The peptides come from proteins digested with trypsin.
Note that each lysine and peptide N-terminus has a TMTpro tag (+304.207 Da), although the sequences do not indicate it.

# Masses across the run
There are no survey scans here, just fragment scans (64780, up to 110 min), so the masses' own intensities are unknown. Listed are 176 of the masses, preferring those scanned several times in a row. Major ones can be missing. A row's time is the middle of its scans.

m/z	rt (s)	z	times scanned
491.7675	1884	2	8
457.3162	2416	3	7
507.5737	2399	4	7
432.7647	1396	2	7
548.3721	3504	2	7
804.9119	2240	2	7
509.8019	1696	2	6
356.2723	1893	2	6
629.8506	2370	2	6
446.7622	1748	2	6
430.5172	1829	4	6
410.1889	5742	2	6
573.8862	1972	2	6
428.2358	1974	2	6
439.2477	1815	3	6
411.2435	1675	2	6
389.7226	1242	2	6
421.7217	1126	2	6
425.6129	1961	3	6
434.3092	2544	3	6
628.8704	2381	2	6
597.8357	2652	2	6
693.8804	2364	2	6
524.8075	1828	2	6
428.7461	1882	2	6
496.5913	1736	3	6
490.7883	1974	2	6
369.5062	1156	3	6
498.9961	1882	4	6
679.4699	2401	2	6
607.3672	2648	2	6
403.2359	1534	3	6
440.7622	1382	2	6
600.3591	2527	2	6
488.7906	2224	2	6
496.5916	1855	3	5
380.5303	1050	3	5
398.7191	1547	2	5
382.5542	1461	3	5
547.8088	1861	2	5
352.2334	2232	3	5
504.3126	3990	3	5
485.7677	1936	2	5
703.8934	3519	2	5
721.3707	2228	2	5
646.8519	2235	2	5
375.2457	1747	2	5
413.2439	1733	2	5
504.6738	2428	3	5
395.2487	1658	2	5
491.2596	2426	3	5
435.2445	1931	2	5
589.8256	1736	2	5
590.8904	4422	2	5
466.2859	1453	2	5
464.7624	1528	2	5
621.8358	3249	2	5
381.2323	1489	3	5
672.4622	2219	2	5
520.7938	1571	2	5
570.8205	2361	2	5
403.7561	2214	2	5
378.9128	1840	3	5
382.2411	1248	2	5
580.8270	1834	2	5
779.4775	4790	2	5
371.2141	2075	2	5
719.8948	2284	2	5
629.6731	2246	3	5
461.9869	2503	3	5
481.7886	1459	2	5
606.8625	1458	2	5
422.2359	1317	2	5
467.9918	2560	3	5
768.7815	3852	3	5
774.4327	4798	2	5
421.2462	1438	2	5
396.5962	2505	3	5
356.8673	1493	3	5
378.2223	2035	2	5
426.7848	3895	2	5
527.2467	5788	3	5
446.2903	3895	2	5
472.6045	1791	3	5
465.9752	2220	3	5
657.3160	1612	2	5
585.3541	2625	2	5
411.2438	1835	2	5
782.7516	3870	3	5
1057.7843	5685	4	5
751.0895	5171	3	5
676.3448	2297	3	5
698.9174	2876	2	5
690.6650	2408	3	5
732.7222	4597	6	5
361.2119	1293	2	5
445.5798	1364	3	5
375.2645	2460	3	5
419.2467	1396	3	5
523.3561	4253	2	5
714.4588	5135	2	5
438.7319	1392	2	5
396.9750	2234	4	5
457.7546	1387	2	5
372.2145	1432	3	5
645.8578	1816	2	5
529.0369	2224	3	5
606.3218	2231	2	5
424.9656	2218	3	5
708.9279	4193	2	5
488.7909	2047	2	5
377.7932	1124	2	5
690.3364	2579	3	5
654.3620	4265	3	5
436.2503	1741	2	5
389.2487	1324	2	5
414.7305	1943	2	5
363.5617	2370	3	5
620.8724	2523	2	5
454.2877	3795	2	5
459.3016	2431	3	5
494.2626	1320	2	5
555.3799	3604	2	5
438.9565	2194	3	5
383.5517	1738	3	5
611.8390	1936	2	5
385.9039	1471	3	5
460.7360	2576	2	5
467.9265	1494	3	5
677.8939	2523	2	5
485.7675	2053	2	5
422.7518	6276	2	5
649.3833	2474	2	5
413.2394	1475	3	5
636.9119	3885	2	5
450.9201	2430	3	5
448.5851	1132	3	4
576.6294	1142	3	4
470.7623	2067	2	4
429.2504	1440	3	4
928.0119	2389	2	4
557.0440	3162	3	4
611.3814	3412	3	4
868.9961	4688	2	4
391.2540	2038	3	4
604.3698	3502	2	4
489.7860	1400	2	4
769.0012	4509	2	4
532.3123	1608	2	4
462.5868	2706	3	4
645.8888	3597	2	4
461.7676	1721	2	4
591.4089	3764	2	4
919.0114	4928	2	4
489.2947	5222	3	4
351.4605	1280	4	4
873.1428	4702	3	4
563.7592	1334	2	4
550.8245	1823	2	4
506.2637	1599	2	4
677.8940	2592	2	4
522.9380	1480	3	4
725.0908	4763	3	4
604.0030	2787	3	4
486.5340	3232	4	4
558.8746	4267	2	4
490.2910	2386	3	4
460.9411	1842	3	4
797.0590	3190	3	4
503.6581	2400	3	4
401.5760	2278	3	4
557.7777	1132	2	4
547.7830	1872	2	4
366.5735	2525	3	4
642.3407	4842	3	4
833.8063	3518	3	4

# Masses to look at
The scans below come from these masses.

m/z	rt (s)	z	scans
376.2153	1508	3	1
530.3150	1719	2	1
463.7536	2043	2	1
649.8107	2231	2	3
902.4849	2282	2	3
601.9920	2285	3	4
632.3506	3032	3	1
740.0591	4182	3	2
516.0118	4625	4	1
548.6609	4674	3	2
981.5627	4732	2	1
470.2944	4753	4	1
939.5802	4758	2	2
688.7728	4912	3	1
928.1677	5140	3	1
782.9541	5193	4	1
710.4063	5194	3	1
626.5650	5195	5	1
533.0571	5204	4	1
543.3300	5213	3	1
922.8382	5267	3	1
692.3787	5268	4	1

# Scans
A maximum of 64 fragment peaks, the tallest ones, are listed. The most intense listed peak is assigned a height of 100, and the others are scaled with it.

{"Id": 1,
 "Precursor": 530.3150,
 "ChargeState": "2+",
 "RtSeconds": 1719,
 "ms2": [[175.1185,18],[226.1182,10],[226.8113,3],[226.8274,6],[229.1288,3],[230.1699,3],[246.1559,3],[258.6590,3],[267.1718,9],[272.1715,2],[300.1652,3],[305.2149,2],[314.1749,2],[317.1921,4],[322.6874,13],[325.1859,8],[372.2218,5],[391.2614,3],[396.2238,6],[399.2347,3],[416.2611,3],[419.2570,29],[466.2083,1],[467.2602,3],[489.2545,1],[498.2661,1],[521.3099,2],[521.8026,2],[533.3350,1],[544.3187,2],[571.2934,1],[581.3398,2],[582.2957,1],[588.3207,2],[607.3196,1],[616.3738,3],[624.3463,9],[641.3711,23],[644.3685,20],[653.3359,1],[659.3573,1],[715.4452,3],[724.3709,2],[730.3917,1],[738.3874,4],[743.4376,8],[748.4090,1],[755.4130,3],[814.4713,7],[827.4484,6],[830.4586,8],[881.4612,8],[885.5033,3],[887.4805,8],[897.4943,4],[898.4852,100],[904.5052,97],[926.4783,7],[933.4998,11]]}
Peak identities:
* 419.2570 = b1
* 641.3711 = y6
* 644.3685 = b3
* 175.1185 = y1
* 624.3463 = y6-17
* 743.4376 = b4
* 325.1859 = internal PQV
* 814.4713 = b5
* 396.2238 = internal PQVA
* 317.1921 = y3
* 300.1652 = y3-17
* 467.2602 = internal PQVAA
* 391.2614 = a1
* 229.1288 = y2-17
* 885.5033 = b6
* 399.2347 = y4-17
* 416.2611 = y4
* 616.3738 = a3
* 246.1559 = y2
* 715.4452 = a4
* 521.8026 = p-17(2+)
* 305.2149 = whole tag
* 521.3099 = p-18(2+)
* 544.3187 = y5
Suggested sequence: NPQVAAR (confident, 99%)

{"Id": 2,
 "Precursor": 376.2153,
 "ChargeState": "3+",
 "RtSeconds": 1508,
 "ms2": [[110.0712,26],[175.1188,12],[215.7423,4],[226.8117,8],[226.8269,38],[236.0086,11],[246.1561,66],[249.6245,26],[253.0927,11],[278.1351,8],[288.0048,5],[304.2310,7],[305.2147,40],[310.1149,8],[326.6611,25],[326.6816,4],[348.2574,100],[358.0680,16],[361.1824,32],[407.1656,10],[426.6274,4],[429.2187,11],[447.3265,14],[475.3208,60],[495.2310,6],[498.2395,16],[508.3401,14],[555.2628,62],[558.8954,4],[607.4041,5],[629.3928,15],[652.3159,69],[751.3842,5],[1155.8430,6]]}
Peak identities:
* 348.2574 = a1
* 652.3159 = y6
* 246.1561 = y2
* 555.2628 = y5
* 475.3208 = b2
* 305.2147 = whole tag
* 361.1824 = y3
* 249.6245 = y4(2+)
* 110.0712 = Imm-H
* 326.6611 = y6(2+)
* 498.2395 = y4
* 629.3928 = b4
* 447.3265 = a2
* 175.1188 = y1
* 253.0927 = internal HD
* 407.1656 = internal PGHD
* 278.1351 = y5(2+)
* 310.1149 = internal GHD
* 751.3842 = y7
Suggested sequence: AVPGHDAR (confident, 99%)

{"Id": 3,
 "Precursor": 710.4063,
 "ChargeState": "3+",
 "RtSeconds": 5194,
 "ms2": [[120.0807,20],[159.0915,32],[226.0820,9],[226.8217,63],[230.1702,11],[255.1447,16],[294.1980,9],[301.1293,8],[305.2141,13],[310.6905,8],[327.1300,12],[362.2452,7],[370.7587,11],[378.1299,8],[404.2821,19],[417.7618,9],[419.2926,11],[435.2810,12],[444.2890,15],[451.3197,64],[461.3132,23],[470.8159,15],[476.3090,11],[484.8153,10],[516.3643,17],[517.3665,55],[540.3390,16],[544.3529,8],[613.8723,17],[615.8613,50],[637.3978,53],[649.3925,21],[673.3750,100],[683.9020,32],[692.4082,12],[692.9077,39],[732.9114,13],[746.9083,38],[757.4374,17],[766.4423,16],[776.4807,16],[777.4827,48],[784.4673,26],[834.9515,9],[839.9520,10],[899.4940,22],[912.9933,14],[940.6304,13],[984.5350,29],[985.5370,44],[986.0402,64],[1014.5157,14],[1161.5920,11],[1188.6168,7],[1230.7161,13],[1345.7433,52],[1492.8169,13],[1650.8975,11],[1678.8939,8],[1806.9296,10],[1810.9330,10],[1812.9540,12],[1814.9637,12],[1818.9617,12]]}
Peak identities:
* 673.3750 = b9(2+)
* 451.3197 = y1
* 637.3978 = y2
* 1345.7433 = b9
* 615.8613 = b8(2+)
* 746.9083 = b10(2+)
* 159.0915 = Imm-W
* 784.4673 = y3
* 461.3132 = b1
* 899.4940 = y4
* 120.0807 = Imm-F
* 1014.5157 = y5
* 305.2141 = whole tag
* 1492.8169 = b10
* 1230.7161 = b8
* 435.2810 = b5(2+)
* 1650.8975 = y11-18
* 1161.5920 = y6
* 484.8153 = b6(2+)
* 839.9520 = b11(2+)
* 834.9515 = y11(2+)
* 378.1299 = internal FDD
* 1678.8939 = b11
* 310.6905 = y2-17(2+)
Suggested sequence: RPPITVFDDFWK (confident, 99%)

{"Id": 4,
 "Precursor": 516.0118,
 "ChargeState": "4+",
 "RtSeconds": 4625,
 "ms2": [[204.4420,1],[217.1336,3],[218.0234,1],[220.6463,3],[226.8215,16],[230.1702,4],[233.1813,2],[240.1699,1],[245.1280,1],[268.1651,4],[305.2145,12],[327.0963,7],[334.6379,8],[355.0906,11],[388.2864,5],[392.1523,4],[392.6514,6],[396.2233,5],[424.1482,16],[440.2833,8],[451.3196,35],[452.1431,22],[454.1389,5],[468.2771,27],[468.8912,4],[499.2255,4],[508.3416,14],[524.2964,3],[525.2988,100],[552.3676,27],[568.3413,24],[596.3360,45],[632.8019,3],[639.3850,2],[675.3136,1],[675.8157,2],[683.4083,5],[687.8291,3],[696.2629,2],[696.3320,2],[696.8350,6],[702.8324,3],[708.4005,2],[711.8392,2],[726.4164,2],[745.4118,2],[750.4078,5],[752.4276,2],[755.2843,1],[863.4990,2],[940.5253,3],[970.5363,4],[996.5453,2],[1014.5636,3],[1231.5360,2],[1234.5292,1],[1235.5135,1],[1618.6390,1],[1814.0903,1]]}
Peak identities: nothing assigned
Suggested sequence: not identified

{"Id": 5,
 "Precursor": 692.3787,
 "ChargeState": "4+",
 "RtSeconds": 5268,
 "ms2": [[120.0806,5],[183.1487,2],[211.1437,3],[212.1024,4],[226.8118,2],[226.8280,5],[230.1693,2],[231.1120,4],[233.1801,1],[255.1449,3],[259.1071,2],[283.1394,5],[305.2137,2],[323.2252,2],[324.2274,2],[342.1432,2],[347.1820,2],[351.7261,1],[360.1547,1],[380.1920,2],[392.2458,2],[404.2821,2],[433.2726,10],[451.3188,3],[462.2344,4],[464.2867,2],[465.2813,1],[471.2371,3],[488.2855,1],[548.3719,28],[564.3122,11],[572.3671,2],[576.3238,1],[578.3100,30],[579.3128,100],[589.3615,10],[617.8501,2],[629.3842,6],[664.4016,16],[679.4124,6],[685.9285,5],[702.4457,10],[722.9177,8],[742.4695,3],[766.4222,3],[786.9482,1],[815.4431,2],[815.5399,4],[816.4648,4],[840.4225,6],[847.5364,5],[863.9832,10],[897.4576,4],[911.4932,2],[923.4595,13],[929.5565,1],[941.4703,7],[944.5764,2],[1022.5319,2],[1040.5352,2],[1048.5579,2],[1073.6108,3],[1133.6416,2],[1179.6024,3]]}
Peak identities:
* 548.3719 = y2
* 923.4595 = b5-18
* 564.3122 = b2
* 863.9832 = y14(2+)
* 433.2726 = b1
* 722.9177 = y10(2+)
* 941.4703 = b5
* 679.4124 = y3
* 840.4225 = b4
* 120.0806 = Imm-F
* 283.1394 = internal PGGA
* 212.1024 = internal PGG
* 816.4648 = y4
* 451.3188 = y1
* 1133.6416 = y7
* 617.8501 = y8(2+)
* 1040.5352 = b6
* 305.2137 = whole tag
* 1022.5319 = b6-18
* 380.1920 = internal PGGAP
* 576.3238 = y14(3+)
* 786.9482 = y12(2+)
* 465.2813 = y5(2+)
* 929.5565 = y5
Suggested sequence: QMEFTVPGGAPITGFLHMPK (confident, 99%)

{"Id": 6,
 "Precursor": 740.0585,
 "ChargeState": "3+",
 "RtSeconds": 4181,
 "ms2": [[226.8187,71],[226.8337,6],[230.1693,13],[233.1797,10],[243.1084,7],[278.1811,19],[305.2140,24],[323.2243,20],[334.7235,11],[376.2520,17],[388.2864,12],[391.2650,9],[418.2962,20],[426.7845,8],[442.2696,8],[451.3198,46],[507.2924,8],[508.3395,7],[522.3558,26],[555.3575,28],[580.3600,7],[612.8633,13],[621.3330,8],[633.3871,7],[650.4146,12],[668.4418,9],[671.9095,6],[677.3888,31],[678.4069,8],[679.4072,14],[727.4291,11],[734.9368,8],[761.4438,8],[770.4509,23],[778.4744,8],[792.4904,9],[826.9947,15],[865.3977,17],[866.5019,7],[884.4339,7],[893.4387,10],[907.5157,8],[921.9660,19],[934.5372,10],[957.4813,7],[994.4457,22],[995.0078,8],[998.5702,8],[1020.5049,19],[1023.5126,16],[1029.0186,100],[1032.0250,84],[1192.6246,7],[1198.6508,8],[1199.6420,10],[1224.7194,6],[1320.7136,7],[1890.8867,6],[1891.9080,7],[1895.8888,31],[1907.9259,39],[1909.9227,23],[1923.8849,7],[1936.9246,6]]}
Peak identities:
* 451.3198 = y1
* 677.3888 = y8(2+)
* 305.2140 = whole tag
* 994.4457 = b6
* 921.9660 = y12(2+)
* 865.3977 = b5
* 376.2520 = b1
* 612.8633 = y7(2+)
* 727.4291 = y3
* 507.2924 = b2
* 621.3330 = b3
* 442.2696 = y4(2+)
* 866.5019 = y4-17
* 884.4339 = b12(2+)
* 580.3600 = y2
* 1224.7194 = y7
Suggested sequence: AMNEDEVIERFEK (confident, 99%)

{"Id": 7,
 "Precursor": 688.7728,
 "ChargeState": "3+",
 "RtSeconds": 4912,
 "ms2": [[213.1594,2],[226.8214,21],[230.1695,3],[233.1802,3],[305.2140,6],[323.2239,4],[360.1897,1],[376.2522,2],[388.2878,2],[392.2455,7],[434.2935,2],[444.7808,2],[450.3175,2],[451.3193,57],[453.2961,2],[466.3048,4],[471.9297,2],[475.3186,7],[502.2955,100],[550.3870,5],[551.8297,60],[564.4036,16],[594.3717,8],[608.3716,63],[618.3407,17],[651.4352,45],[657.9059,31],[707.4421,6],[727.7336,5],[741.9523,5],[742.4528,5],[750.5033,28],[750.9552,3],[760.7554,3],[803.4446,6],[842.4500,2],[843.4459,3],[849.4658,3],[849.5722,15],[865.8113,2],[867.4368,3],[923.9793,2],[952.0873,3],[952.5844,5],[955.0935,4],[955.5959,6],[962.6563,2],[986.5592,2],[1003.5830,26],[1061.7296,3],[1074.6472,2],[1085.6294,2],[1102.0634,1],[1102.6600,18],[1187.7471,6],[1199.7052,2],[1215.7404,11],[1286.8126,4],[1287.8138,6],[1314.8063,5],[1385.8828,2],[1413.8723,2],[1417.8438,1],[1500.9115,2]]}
Peak identities:
* 502.2955 = b7(2+)
* 608.3716 = b9(2+)
* 551.8297 = b8(2+)
* 451.3193 = y1
* 651.4352 = y3
* 657.9059 = b10(2+)
* 750.5033 = y4
* 1003.5830 = b7
* 1102.6600 = b8
* 564.4036 = y2
* 849.5722 = y5
* 1215.7404 = b9
* 707.4421 = b11(2+)
* 1187.7471 = a9
* 305.2140 = whole tag
* 1287.8138 = a10+i
* 742.4528 = b12-18(2+)+i
* 1314.8063 = b10
* 741.9523 = b12-18(2+)
* 1286.8126 = a10
* 1061.7296 = y7
* 750.9552 = b12(2+)
* 986.5592 = b7-17
* 213.1594 = internal VI
* 1385.8828 = a11
* 444.7808 = b6(2+)
* 1500.9115 = b12
* 962.6563 = y6
* 434.2935 = y1-17
* 1413.8723 = b11
* 1085.6294 = b8-17
Suggested sequence: RVASIGDVIVVSIK (confident, 99%)

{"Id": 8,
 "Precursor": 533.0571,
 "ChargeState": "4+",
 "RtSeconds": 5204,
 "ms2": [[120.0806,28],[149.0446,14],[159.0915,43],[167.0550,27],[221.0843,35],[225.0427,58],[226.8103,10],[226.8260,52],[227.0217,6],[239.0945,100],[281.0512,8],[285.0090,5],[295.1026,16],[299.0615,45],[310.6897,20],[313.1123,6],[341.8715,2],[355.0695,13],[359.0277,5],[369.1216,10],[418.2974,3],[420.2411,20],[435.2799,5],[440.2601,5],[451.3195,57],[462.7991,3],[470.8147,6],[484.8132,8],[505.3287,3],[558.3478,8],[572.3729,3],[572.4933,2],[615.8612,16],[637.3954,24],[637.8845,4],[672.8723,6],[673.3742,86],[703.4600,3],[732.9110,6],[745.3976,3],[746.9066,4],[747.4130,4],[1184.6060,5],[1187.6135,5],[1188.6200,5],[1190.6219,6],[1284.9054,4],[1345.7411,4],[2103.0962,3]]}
Same neutral mass as scan 3, at another charge and at about the same time. The peaks in common include scan 3's b5(2+), b6(2+), b8(2+), b9, b9(2+), b10(2+), y1 and y2.
Peak identities:
* 673.3742 = b9(2+)
* 451.3195 = y1
* 159.0915 = Imm-W
* 120.0806 = Imm-F
* 637.3954 = y2
* 310.6897 = y2-17(2+)
* 615.8612 = b8(2+)
* 558.3478 = b7(2+)
* 484.8132 = b6(2+)
* 435.2799 = b5(2+)
* 747.4130 = b10(2+)+i
* 746.9066 = b10(2+)
* 1345.7411 = b9
Suggested sequence: RPPITVFDDFWK (confident, 99%)

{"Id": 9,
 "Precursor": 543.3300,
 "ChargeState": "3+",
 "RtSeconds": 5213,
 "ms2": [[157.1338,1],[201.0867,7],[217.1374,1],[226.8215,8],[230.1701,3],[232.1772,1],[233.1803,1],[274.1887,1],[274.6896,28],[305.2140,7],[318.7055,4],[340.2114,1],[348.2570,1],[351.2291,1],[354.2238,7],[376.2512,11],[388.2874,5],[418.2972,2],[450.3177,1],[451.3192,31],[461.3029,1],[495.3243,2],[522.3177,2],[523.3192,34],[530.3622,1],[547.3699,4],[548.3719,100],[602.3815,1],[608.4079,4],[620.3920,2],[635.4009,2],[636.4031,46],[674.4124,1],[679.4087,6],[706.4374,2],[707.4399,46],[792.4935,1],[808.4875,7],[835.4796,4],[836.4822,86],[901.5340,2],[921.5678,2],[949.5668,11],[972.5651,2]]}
Peak identities:
* 548.3719 = y2
* 836.4822 = b5
* 636.4031 = b3
* 707.4399 = b4
* 523.3192 = b2
* 451.3192 = y1
* 274.6896 = y2(2+)
* 949.5668 = b6
* 376.2512 = b1
* 201.0867 = internal AE
* 305.2140 = whole tag
* 808.4875 = a5
* 679.4087 = y3
* 608.4079 = a3
* 495.3243 = a2
* 921.5678 = a6
* 348.2570 = a1
* 340.2114 = y3(2+)
* 530.3622 = y2-18
* 792.4935 = y4
Suggested sequence: AFIAELMPK (confident, 99%)

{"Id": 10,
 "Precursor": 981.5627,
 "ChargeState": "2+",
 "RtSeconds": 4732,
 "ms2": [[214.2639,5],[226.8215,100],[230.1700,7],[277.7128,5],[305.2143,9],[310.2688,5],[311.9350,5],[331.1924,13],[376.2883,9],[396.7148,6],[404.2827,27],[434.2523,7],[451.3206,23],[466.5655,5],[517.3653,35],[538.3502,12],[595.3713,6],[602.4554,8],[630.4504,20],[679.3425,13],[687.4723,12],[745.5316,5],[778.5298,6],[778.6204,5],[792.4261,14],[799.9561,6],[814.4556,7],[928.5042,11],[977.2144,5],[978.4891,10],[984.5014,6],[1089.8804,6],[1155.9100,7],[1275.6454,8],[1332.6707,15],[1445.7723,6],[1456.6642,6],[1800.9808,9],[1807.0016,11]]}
Peak identities:
* 517.3653 = b2
* 404.2827 = b1
* 451.3206 = y1
* 630.4504 = b3
* 1332.6707 = y9
* 687.4723 = b4
* 538.3502 = y2
* 928.5042 = y5
* 305.2143 = whole tag
* 376.2883 = a1
* 1275.6454 = y8
* 602.4554 = a3
* 814.4556 = y4
* 1445.7723 = y10
Suggested sequence: VLLGPSYNFESK (confident, 99%)

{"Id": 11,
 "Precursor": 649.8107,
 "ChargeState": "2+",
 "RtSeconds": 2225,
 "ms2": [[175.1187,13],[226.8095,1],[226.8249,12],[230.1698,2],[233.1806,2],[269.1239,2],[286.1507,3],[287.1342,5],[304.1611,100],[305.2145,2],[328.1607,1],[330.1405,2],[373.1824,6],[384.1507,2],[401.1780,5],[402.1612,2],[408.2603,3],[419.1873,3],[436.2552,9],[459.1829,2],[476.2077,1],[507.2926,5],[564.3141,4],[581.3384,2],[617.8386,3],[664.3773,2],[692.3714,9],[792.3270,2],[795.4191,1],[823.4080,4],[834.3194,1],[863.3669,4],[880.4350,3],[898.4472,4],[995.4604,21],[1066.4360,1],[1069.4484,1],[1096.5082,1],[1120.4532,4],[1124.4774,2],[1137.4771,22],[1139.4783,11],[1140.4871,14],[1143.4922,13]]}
Peak identities:
* 304.1611 = y2
* 995.4604 = b7
* 175.1187 = y1
* 692.3714 = b4
* 436.2552 = b1
* 287.1342 = y2-17
* 507.2926 = b2
* 401.1780 = y3-18
* 564.3141 = b3
* 863.3669 = y8
* 823.4080 = b5
* 880.4350 = b6
* 408.2603 = a1
* 419.1873 = y3
* 286.1507 = y2-18
* 305.2145 = whole tag
* 459.1829 = y4-17
* 402.1612 = y3-17
* 792.3270 = y7
* 664.3773 = a4
* 795.4191 = a5
* 476.2077 = y4
Suggested sequence: MAGQMGN[Deamidated]ER (confident, 99%)

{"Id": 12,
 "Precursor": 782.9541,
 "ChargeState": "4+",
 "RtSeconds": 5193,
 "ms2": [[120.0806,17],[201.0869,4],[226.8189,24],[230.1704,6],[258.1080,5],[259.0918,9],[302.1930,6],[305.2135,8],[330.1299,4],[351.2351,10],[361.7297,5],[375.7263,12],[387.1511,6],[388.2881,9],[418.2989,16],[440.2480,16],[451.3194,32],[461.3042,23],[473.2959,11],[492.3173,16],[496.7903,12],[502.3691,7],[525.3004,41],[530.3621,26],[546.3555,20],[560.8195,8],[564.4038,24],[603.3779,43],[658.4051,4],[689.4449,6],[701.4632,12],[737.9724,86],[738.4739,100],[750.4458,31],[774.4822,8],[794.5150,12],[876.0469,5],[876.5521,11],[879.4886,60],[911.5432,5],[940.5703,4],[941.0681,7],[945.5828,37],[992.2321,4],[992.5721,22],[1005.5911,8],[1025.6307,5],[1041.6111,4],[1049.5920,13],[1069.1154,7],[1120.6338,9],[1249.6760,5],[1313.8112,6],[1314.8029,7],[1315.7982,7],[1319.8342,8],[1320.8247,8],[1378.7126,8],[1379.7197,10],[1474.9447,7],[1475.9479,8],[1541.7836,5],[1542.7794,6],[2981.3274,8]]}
Peak identities:
* 738.4739 = y7(2+)+i
* 737.9724 = y7(2+)
* 879.4886 = b5
* 603.3779 = b3
* 945.5828 = y5
* 451.3194 = y1
* 750.4458 = b4
* 530.3621 = internal PK
* 564.4038 = y2
* 992.5721 = b6
* 546.3555 = b2
* 120.0806 = Imm-F
* 418.2989 = b1
* 492.3173 = y7(3+)
* 1049.5920 = b7
* 701.4632 = y3
* 794.5150 = y8(2+)
* 473.2959 = y5(2+)
* 351.2351 = y3(2+)
* 1379.7197 = b10+i
* 1120.6338 = b8
* 259.0918 = internal EE
* 305.2135 = whole tag
* 774.4822 = internal PKPF
* 1378.7126 = b10
* 1475.9479 = y7+i
* 1474.9447 = y7
* 1069.1154 = y13(2+)
* 502.3691 = internal PK-28
* 941.0681 = y10(2+)+i
* 1542.7794 = b11+i
* 387.1511 = internal GAEE
* 689.4449 = y6(2+)
* 258.1080 = internal GAE
* 1249.6760 = b9
* 876.0469 = y9(2+)
* 911.5432 = internal PKPFH
* 1541.7836 = b11
* 201.0869 = internal AE
* 940.5703 = y10(2+)
* 330.1299 = internal AEE
Suggested sequence: LQGFELGAEEYIPKPFHLK (confident, 99%)

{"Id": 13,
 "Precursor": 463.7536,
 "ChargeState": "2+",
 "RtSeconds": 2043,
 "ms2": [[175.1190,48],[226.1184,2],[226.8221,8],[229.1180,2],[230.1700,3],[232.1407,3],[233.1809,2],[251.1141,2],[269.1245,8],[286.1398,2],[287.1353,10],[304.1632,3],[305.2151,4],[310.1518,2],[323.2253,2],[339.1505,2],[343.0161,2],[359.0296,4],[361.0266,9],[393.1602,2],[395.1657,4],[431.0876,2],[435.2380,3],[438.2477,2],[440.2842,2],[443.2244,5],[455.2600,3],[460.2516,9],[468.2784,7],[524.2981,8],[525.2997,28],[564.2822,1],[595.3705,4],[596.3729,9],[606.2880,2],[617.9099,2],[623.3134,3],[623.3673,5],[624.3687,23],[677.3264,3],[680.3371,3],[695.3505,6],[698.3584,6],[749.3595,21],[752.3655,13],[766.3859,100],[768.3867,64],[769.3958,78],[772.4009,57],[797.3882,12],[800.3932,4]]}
Peak identities: nothing assigned
Suggested sequence: not identified

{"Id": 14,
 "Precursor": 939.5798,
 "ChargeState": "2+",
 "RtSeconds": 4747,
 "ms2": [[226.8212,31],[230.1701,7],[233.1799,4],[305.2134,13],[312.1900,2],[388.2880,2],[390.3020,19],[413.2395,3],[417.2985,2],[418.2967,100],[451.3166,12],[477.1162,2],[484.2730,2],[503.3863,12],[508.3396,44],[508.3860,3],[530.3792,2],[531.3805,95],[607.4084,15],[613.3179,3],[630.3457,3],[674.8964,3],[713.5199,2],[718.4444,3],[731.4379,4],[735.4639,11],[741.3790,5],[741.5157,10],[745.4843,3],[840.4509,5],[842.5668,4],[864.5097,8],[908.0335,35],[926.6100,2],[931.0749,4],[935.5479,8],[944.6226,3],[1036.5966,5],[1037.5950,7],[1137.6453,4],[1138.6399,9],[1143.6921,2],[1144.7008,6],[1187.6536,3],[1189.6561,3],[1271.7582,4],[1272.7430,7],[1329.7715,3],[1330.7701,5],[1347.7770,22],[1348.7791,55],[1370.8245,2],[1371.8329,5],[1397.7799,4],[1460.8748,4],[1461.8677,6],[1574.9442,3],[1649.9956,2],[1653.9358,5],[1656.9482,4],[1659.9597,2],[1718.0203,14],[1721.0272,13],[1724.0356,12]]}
Peak identities:
* 418.2967 = b1
* 531.3805 = b2
* 508.3396 = y2
* 1347.7770 = y10
* 390.3020 = a1
* 607.4084 = y3
* 305.2134 = whole tag
* 503.3863 = a2
* 451.3166 = y1
* 735.4639 = y4
* 741.5157 = b4
* 935.5479 = y6
* 864.5097 = y5
* 1461.8677 = y11+i
* 1036.5966 = y7
* 1330.7701 = y10-17
* 1460.8748 = y11
* 842.5668 = b5
* 1137.6453 = y8
* 1271.7582 = b9
* 931.0749 = p-17(2+)
* 718.4444 = y4-17
* 613.3179 = internal PLTTAE
* 1329.7715 = y10-18
* 413.2395 = internal PLTT
* 312.1900 = internal PLT
* 713.5199 = a4
* 484.2730 = internal PLTTA
* 1143.6921 = b8
* 1370.8245 = b10
Suggested sequence: LIPLTTAEQVGK (confident, 99%)

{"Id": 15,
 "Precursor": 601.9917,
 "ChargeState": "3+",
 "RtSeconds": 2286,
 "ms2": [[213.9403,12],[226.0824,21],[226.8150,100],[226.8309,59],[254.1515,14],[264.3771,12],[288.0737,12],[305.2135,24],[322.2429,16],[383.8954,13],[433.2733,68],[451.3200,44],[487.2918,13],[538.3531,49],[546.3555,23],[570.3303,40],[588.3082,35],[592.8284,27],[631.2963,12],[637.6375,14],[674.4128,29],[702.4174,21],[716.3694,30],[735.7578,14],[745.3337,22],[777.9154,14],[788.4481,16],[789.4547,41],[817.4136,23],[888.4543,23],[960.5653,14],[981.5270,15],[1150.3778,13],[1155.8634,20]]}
Peak identities:
* 433.2733 = b1
* 588.3082 = y5
* 716.3694 = y6
* 674.4128 = b3
* 305.2135 = whole tag
* 546.3555 = b2
* 888.4543 = y8
* 817.4136 = y7
Suggested sequence: QLQQNATQAEVNR (confident, 99%)

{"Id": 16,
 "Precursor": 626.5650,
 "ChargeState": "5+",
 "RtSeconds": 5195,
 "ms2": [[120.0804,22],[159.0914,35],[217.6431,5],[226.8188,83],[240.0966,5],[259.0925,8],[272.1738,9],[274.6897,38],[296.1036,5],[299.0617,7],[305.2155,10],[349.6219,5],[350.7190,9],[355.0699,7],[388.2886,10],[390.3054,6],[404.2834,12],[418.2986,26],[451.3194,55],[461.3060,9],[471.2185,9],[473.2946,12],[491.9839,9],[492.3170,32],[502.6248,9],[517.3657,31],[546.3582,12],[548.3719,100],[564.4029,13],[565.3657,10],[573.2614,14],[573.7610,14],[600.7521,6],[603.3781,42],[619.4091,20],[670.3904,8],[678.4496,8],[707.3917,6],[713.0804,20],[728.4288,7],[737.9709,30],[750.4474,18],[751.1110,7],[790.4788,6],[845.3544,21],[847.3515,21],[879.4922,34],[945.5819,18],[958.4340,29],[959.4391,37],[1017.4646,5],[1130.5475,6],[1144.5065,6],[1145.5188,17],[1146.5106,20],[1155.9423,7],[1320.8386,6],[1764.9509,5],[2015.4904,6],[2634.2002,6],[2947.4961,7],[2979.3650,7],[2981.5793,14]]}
The same neutral mass as scan 12, in a different charge state and at about the same time. Recurring here: scan 12's b4, b5, y1, y2, y5, y5(2+), y7(2+) and y7(3+).
Peak identities:
* 451.3194 = y1
* 603.3781 = b3
* 879.4922 = b5
* 492.3170 = y7(3+)
* 737.9709 = y7(2+)
* 418.2986 = b1
* 120.0804 = Imm-F
* 713.0804 = y13(3+)
* 750.4474 = b4
* 945.5819 = y5
* 564.4029 = y2
* 546.3582 = b2
* 473.2946 = y5(2+)
* 305.2155 = whole tag
* 670.3904 = y11(3+)
* 390.3054 = a1
Suggested sequence: LQGFELGAEEYIPKPFHLK (confident, 99%)

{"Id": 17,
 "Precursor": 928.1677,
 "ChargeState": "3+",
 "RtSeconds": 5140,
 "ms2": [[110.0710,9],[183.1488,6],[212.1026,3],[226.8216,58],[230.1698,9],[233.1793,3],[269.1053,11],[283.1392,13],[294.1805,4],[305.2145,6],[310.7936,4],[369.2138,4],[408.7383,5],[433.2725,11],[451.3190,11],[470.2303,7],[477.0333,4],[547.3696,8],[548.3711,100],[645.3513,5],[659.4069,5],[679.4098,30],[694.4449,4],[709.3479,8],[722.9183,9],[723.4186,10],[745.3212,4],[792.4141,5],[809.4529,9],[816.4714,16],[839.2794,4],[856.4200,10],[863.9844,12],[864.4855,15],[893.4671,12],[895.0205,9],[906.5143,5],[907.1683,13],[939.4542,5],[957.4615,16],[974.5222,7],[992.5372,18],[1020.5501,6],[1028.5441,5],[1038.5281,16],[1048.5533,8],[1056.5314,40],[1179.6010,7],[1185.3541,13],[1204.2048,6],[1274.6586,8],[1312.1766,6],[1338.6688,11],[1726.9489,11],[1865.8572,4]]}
Compared with scan 5, the neutral mass is about 16.00 Da heavier. Recurring here: scan 5's b1, y1, y2, y3, y4, y10(2+) and y14(2+). Moved by the same mass: that scan's b4 to 856.4200, b5 to 957.4615, b6 to 1056.5314.
Peak identities:
* 548.3711 = y2
* 1056.5314 = b6
* 679.4098 = y3
* 992.5372 = b6-64
* 1038.5281 = b6-18
* 957.4615 = b5
* 816.4714 = y4
* 864.4855 = y14(2+)+i
* 283.1392 = internal PGGA
* 893.4671 = b5-64
* 863.9844 = y14(2+)
* 451.3190 = y1
* 1338.6688 = b10
* 433.2725 = b1
* 269.1053 = internal HM
* 1726.9489 = y14
* 856.4200 = b4
* 723.4186 = y10(2+)+i
* 722.9183 = y10(2+)
* 110.0710 = Imm-H
* 1274.6586 = b10-64
* 709.3479 = b3
* 305.2145 = whole tag
* 939.4542 = b5-18
* 1028.5441 = a6
* 792.4141 = b4-64
* 645.3513 = b3-64
* 408.7383 = y4(2+)
* 369.2138 = internal PITG
* 212.1026 = internal PGG
Suggested sequence: QM[Oxidation]EFTVPGGAPITGFLHMPK (confident, 99%)

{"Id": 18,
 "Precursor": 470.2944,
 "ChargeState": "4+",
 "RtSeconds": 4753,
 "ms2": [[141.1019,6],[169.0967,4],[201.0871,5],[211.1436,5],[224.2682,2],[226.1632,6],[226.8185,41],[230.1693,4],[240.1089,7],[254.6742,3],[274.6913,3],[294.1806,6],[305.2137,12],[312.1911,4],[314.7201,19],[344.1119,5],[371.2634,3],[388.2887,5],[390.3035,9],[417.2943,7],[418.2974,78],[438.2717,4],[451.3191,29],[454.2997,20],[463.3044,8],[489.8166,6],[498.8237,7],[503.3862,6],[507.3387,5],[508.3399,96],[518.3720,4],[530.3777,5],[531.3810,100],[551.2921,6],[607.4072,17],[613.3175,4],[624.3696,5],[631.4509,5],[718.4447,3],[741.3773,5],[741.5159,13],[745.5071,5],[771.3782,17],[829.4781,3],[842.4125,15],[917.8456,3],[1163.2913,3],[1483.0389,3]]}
The same neutral mass as scan 14, at another charge and at about the same time. The peaks in common include that scan's b1, b2, b4, y1, y2 and y3.
Peak identities:
* 531.3810 = b2
* 508.3399 = y2
* 418.2974 = b1
* 451.3191 = y1
* 607.4072 = y3
* 741.5159 = b4
* 305.2137 = whole tag
* 390.3035 = a1
* 294.1806 = internal PLT-18
* 503.3862 = a2
* 226.1632 = y1(2+)
* 201.0871 = internal AE
* 211.1436 = internal IP
* 613.3175 = internal PLTTAE
* 312.1911 = internal PLT
* 254.6742 = y2(2+)
* 718.4447 = y4-17
Suggested sequence: LIPLTTAEQVGK (confident, 99%)

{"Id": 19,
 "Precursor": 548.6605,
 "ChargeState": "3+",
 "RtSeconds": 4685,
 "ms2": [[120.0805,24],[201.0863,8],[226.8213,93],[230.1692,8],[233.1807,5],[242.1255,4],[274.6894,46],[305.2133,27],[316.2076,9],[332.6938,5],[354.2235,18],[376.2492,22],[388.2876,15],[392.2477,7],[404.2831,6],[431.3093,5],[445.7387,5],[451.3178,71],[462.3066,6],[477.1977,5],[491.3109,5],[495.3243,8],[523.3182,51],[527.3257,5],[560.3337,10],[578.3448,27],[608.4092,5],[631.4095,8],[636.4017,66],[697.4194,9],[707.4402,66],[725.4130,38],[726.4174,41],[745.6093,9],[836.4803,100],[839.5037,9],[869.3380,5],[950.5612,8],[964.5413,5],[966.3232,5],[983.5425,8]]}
Compared with scan 9, the neutral mass is about 15.99 Da heavier. Shared peaks include scan 9's b1, b2, b3, b4, b5, y1 and y2(2+).
Peak identities:
* 836.4803 = b5
* 451.3178 = y1
* 636.4017 = b3
* 707.4402 = b4
* 523.3182 = b2
* 274.6894 = y2(2+)
* 305.2133 = whole tag
* 120.0805 = Imm-F
* 376.2492 = b1
* 495.3243 = a2
* 631.4095 = y3-64
* 201.0863 = internal AE
* 608.4092 = a3
* 527.3257 = p-64(3+)
Suggested sequence: AFIAELM[Oxidation]PK (confident, 99%)

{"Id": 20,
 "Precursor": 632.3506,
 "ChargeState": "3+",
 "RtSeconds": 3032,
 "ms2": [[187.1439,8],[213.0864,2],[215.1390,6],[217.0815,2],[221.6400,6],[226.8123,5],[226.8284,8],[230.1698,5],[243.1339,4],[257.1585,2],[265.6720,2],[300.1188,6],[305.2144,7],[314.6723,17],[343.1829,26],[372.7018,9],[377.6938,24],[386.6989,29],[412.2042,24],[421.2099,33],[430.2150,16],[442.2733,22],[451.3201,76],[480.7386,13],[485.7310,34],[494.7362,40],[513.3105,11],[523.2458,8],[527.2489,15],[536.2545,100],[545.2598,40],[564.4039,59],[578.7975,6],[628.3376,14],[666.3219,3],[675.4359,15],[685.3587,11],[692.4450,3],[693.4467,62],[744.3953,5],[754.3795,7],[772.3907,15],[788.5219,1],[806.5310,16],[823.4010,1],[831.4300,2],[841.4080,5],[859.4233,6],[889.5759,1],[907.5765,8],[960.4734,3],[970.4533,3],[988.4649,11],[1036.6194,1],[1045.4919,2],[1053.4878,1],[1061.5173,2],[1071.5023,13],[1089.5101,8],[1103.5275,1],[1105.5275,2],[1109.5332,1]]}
Peak identities:
* 536.2545 = b8-18(2+)
* 451.3201 = y1
* 693.4467 = y3
* 564.4039 = y2
* 545.2598 = b8(2+)
* 494.7362 = b7(2+)
* 485.7310 = b7-18(2+)
* 421.2099 = b6-18(2+)
* 386.6989 = b5(2+)
* 343.1829 = b4(2+)
* 377.6938 = b5-18(2+)
* 442.2733 = b1
* 314.6723 = b3(2+)
* 806.5310 = y4
* 430.2150 = b6(2+)
* 772.3907 = b5
* 675.4359 = y3-18
* 628.3376 = b3
* 1071.5023 = b8-18
* 685.3587 = b4
* 513.3105 = b2
* 988.4649 = b7
* 187.1439 = internal TI-28
* 907.5765 = y5
* 1089.5101 = b8
* 754.3795 = b5-18
* 305.2144 = whole tag
* 859.4233 = b6
* 215.1390 = internal TI
* 221.6400 = b1(2+)
* 841.4080 = b6-18
* 744.3953 = a5
* 243.1339 = internal IE
* 960.4734 = a7
* 666.3219 = b10(2+)
* 970.4533 = b7-18
* 257.1585 = b2(2+)
* 831.4300 = a6
* 217.0815 = internal SE
* 1061.5173 = a8
* 889.5759 = y5-18
* 1036.6194 = y6
* 788.5219 = y4-18
Suggested sequence: HADGSSETIELK (confident, 99%)

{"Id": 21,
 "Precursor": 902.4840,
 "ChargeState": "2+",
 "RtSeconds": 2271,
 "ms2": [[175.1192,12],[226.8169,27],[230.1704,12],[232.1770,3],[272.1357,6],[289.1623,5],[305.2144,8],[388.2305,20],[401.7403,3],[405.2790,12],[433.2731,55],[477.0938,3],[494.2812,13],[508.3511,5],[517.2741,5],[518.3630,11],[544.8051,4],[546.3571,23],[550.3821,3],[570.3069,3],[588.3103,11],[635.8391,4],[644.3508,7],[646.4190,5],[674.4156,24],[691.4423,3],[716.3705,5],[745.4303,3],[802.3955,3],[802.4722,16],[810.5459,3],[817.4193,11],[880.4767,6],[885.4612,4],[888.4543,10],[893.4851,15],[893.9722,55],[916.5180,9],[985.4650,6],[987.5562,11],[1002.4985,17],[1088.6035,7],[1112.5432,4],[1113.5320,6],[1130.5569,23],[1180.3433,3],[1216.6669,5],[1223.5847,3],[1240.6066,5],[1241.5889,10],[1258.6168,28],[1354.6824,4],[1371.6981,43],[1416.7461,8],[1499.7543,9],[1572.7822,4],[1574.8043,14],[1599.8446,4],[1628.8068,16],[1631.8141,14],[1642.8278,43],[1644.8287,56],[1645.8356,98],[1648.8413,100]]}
Same neutral mass as scan 15, in a different charge state and at about the same time. The peaks in common include scan 15's b1, b2, b3, y5, y6, y7 and y8.
Peak identities:
* 433.2731 = b1
* 893.9722 = p-17(2+)
* 1371.6981 = y12
* 1258.6168 = y11
* 674.4156 = b3
* 546.3571 = b2
* 1130.5569 = y10
* 388.2305 = y3
* 1002.4985 = y9
* 802.4722 = b4
* 893.4851 = p-18(2+)
* 405.2790 = a1
* 175.1192 = y1
* 817.4193 = y7
* 588.3103 = y5
* 987.5562 = b6
* 518.3630 = a2
* 888.4543 = y8
* 1241.5889 = y11-17
* 916.5180 = b5
* 1416.7461 = b10
* 305.2144 = whole tag
* 1088.6035 = b7
* 1113.5320 = y10-17
* 985.4650 = y9-17
* 272.1357 = y2-17
* 1216.6669 = b8
* 517.2741 = y4
* 716.3705 = y6
* 289.1623 = y2
* 1240.6066 = y11-18
* 646.4190 = a3
* 1112.5432 = y10-18
* 1354.6824 = y12-17
Suggested sequence: QLQQNATQAEVNR (confident, 99%)

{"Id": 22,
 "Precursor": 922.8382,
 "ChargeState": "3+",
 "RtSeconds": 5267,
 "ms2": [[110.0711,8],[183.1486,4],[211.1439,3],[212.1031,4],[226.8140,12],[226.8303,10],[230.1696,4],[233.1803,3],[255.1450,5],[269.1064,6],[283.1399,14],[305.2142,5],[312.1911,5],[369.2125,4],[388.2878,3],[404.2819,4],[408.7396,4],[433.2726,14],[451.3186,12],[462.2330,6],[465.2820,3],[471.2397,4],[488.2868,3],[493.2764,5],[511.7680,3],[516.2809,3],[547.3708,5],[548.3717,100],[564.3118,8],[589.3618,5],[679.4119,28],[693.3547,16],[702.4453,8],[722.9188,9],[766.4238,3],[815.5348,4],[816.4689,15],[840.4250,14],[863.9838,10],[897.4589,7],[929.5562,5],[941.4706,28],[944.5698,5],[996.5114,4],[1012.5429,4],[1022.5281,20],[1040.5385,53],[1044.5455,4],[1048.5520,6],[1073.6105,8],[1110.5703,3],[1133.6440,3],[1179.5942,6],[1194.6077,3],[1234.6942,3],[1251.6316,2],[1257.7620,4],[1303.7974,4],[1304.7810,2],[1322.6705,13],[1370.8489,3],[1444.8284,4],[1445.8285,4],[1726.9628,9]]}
Same neutral mass as scan 5, at another charge and at about the same time. The peaks in common include scan 5's y2, y3, y4, y5, y5(2+), y7, y10(2+) and y14(2+).
Peak identities:
* 548.3717 = y2
* 1040.5385 = b6
* 941.4706 = b5
* 679.4119 = y3
* 1022.5281 = b6-18
* 693.3547 = b3
* 816.4689 = y4
* 283.1399 = internal PGGA
* 840.4250 = b4
* 433.2726 = b1
* 1322.6705 = b10
* 451.3186 = y1
* 863.9838 = y14(2+)
* 722.9188 = y10(2+)
* 1726.9628 = y14
* 110.0711 = Imm-H
* 564.3118 = b2
* 269.1064 = internal HM
* 305.2142 = whole tag
* 493.2764 = internal PGGAPI
* 929.5562 = y5
* 312.1911 = internal PIT
* 183.1486 = internal PI-28
* 1445.8285 = y10+i
* 1012.5429 = a6
* 1044.5455 = b17(2+)
* 212.1031 = internal PGG
* 1444.8284 = y10
* 408.7396 = y4(2+)
* 369.2125 = internal PITG
* 1133.6440 = y7
* 465.2820 = y5(2+)
* 211.1439 = internal PI
* 1234.6942 = y8
* 1194.6077 = b8
* 516.2809 = internal PITGF
* 1251.6316 = b9
Suggested sequence: QMEFTVPGGAPITGFLHMPK (confident, 99%)

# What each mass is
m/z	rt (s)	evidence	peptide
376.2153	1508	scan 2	AVPGHDAR
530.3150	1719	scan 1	NPQVAAR
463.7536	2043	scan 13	unknown
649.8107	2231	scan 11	MAGQMGN[Deamidated]ER
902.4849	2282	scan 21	QLQQNATQAEVNR
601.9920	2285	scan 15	QLQQNATQAEVNR
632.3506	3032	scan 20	HADGSSETIELK
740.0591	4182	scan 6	AMNEDEVIERFEK
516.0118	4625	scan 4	unknown
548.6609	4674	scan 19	AFIAELM[Oxidation]PK
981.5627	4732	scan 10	VLLGPSYNFESK
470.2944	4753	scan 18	LIPLTTAEQVGK
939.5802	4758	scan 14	LIPLTTAEQVGK
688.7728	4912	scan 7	RVASIGDVIVVSIK
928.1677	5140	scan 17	QM[Oxidation]EFTVPGGAPITGFLHMPK
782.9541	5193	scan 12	LQGFELGAEEYIPKPFHLK
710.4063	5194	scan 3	RPPITVFDDFWK
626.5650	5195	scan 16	LQGFELGAEEYIPKPFHLK
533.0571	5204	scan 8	RPPITVFDDFWK
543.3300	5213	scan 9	AFIAELMPK
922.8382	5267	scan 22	QMEFTVPGGAPITGFLHMPK
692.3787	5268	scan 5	QMEFTVPGGAPITGFLHMPK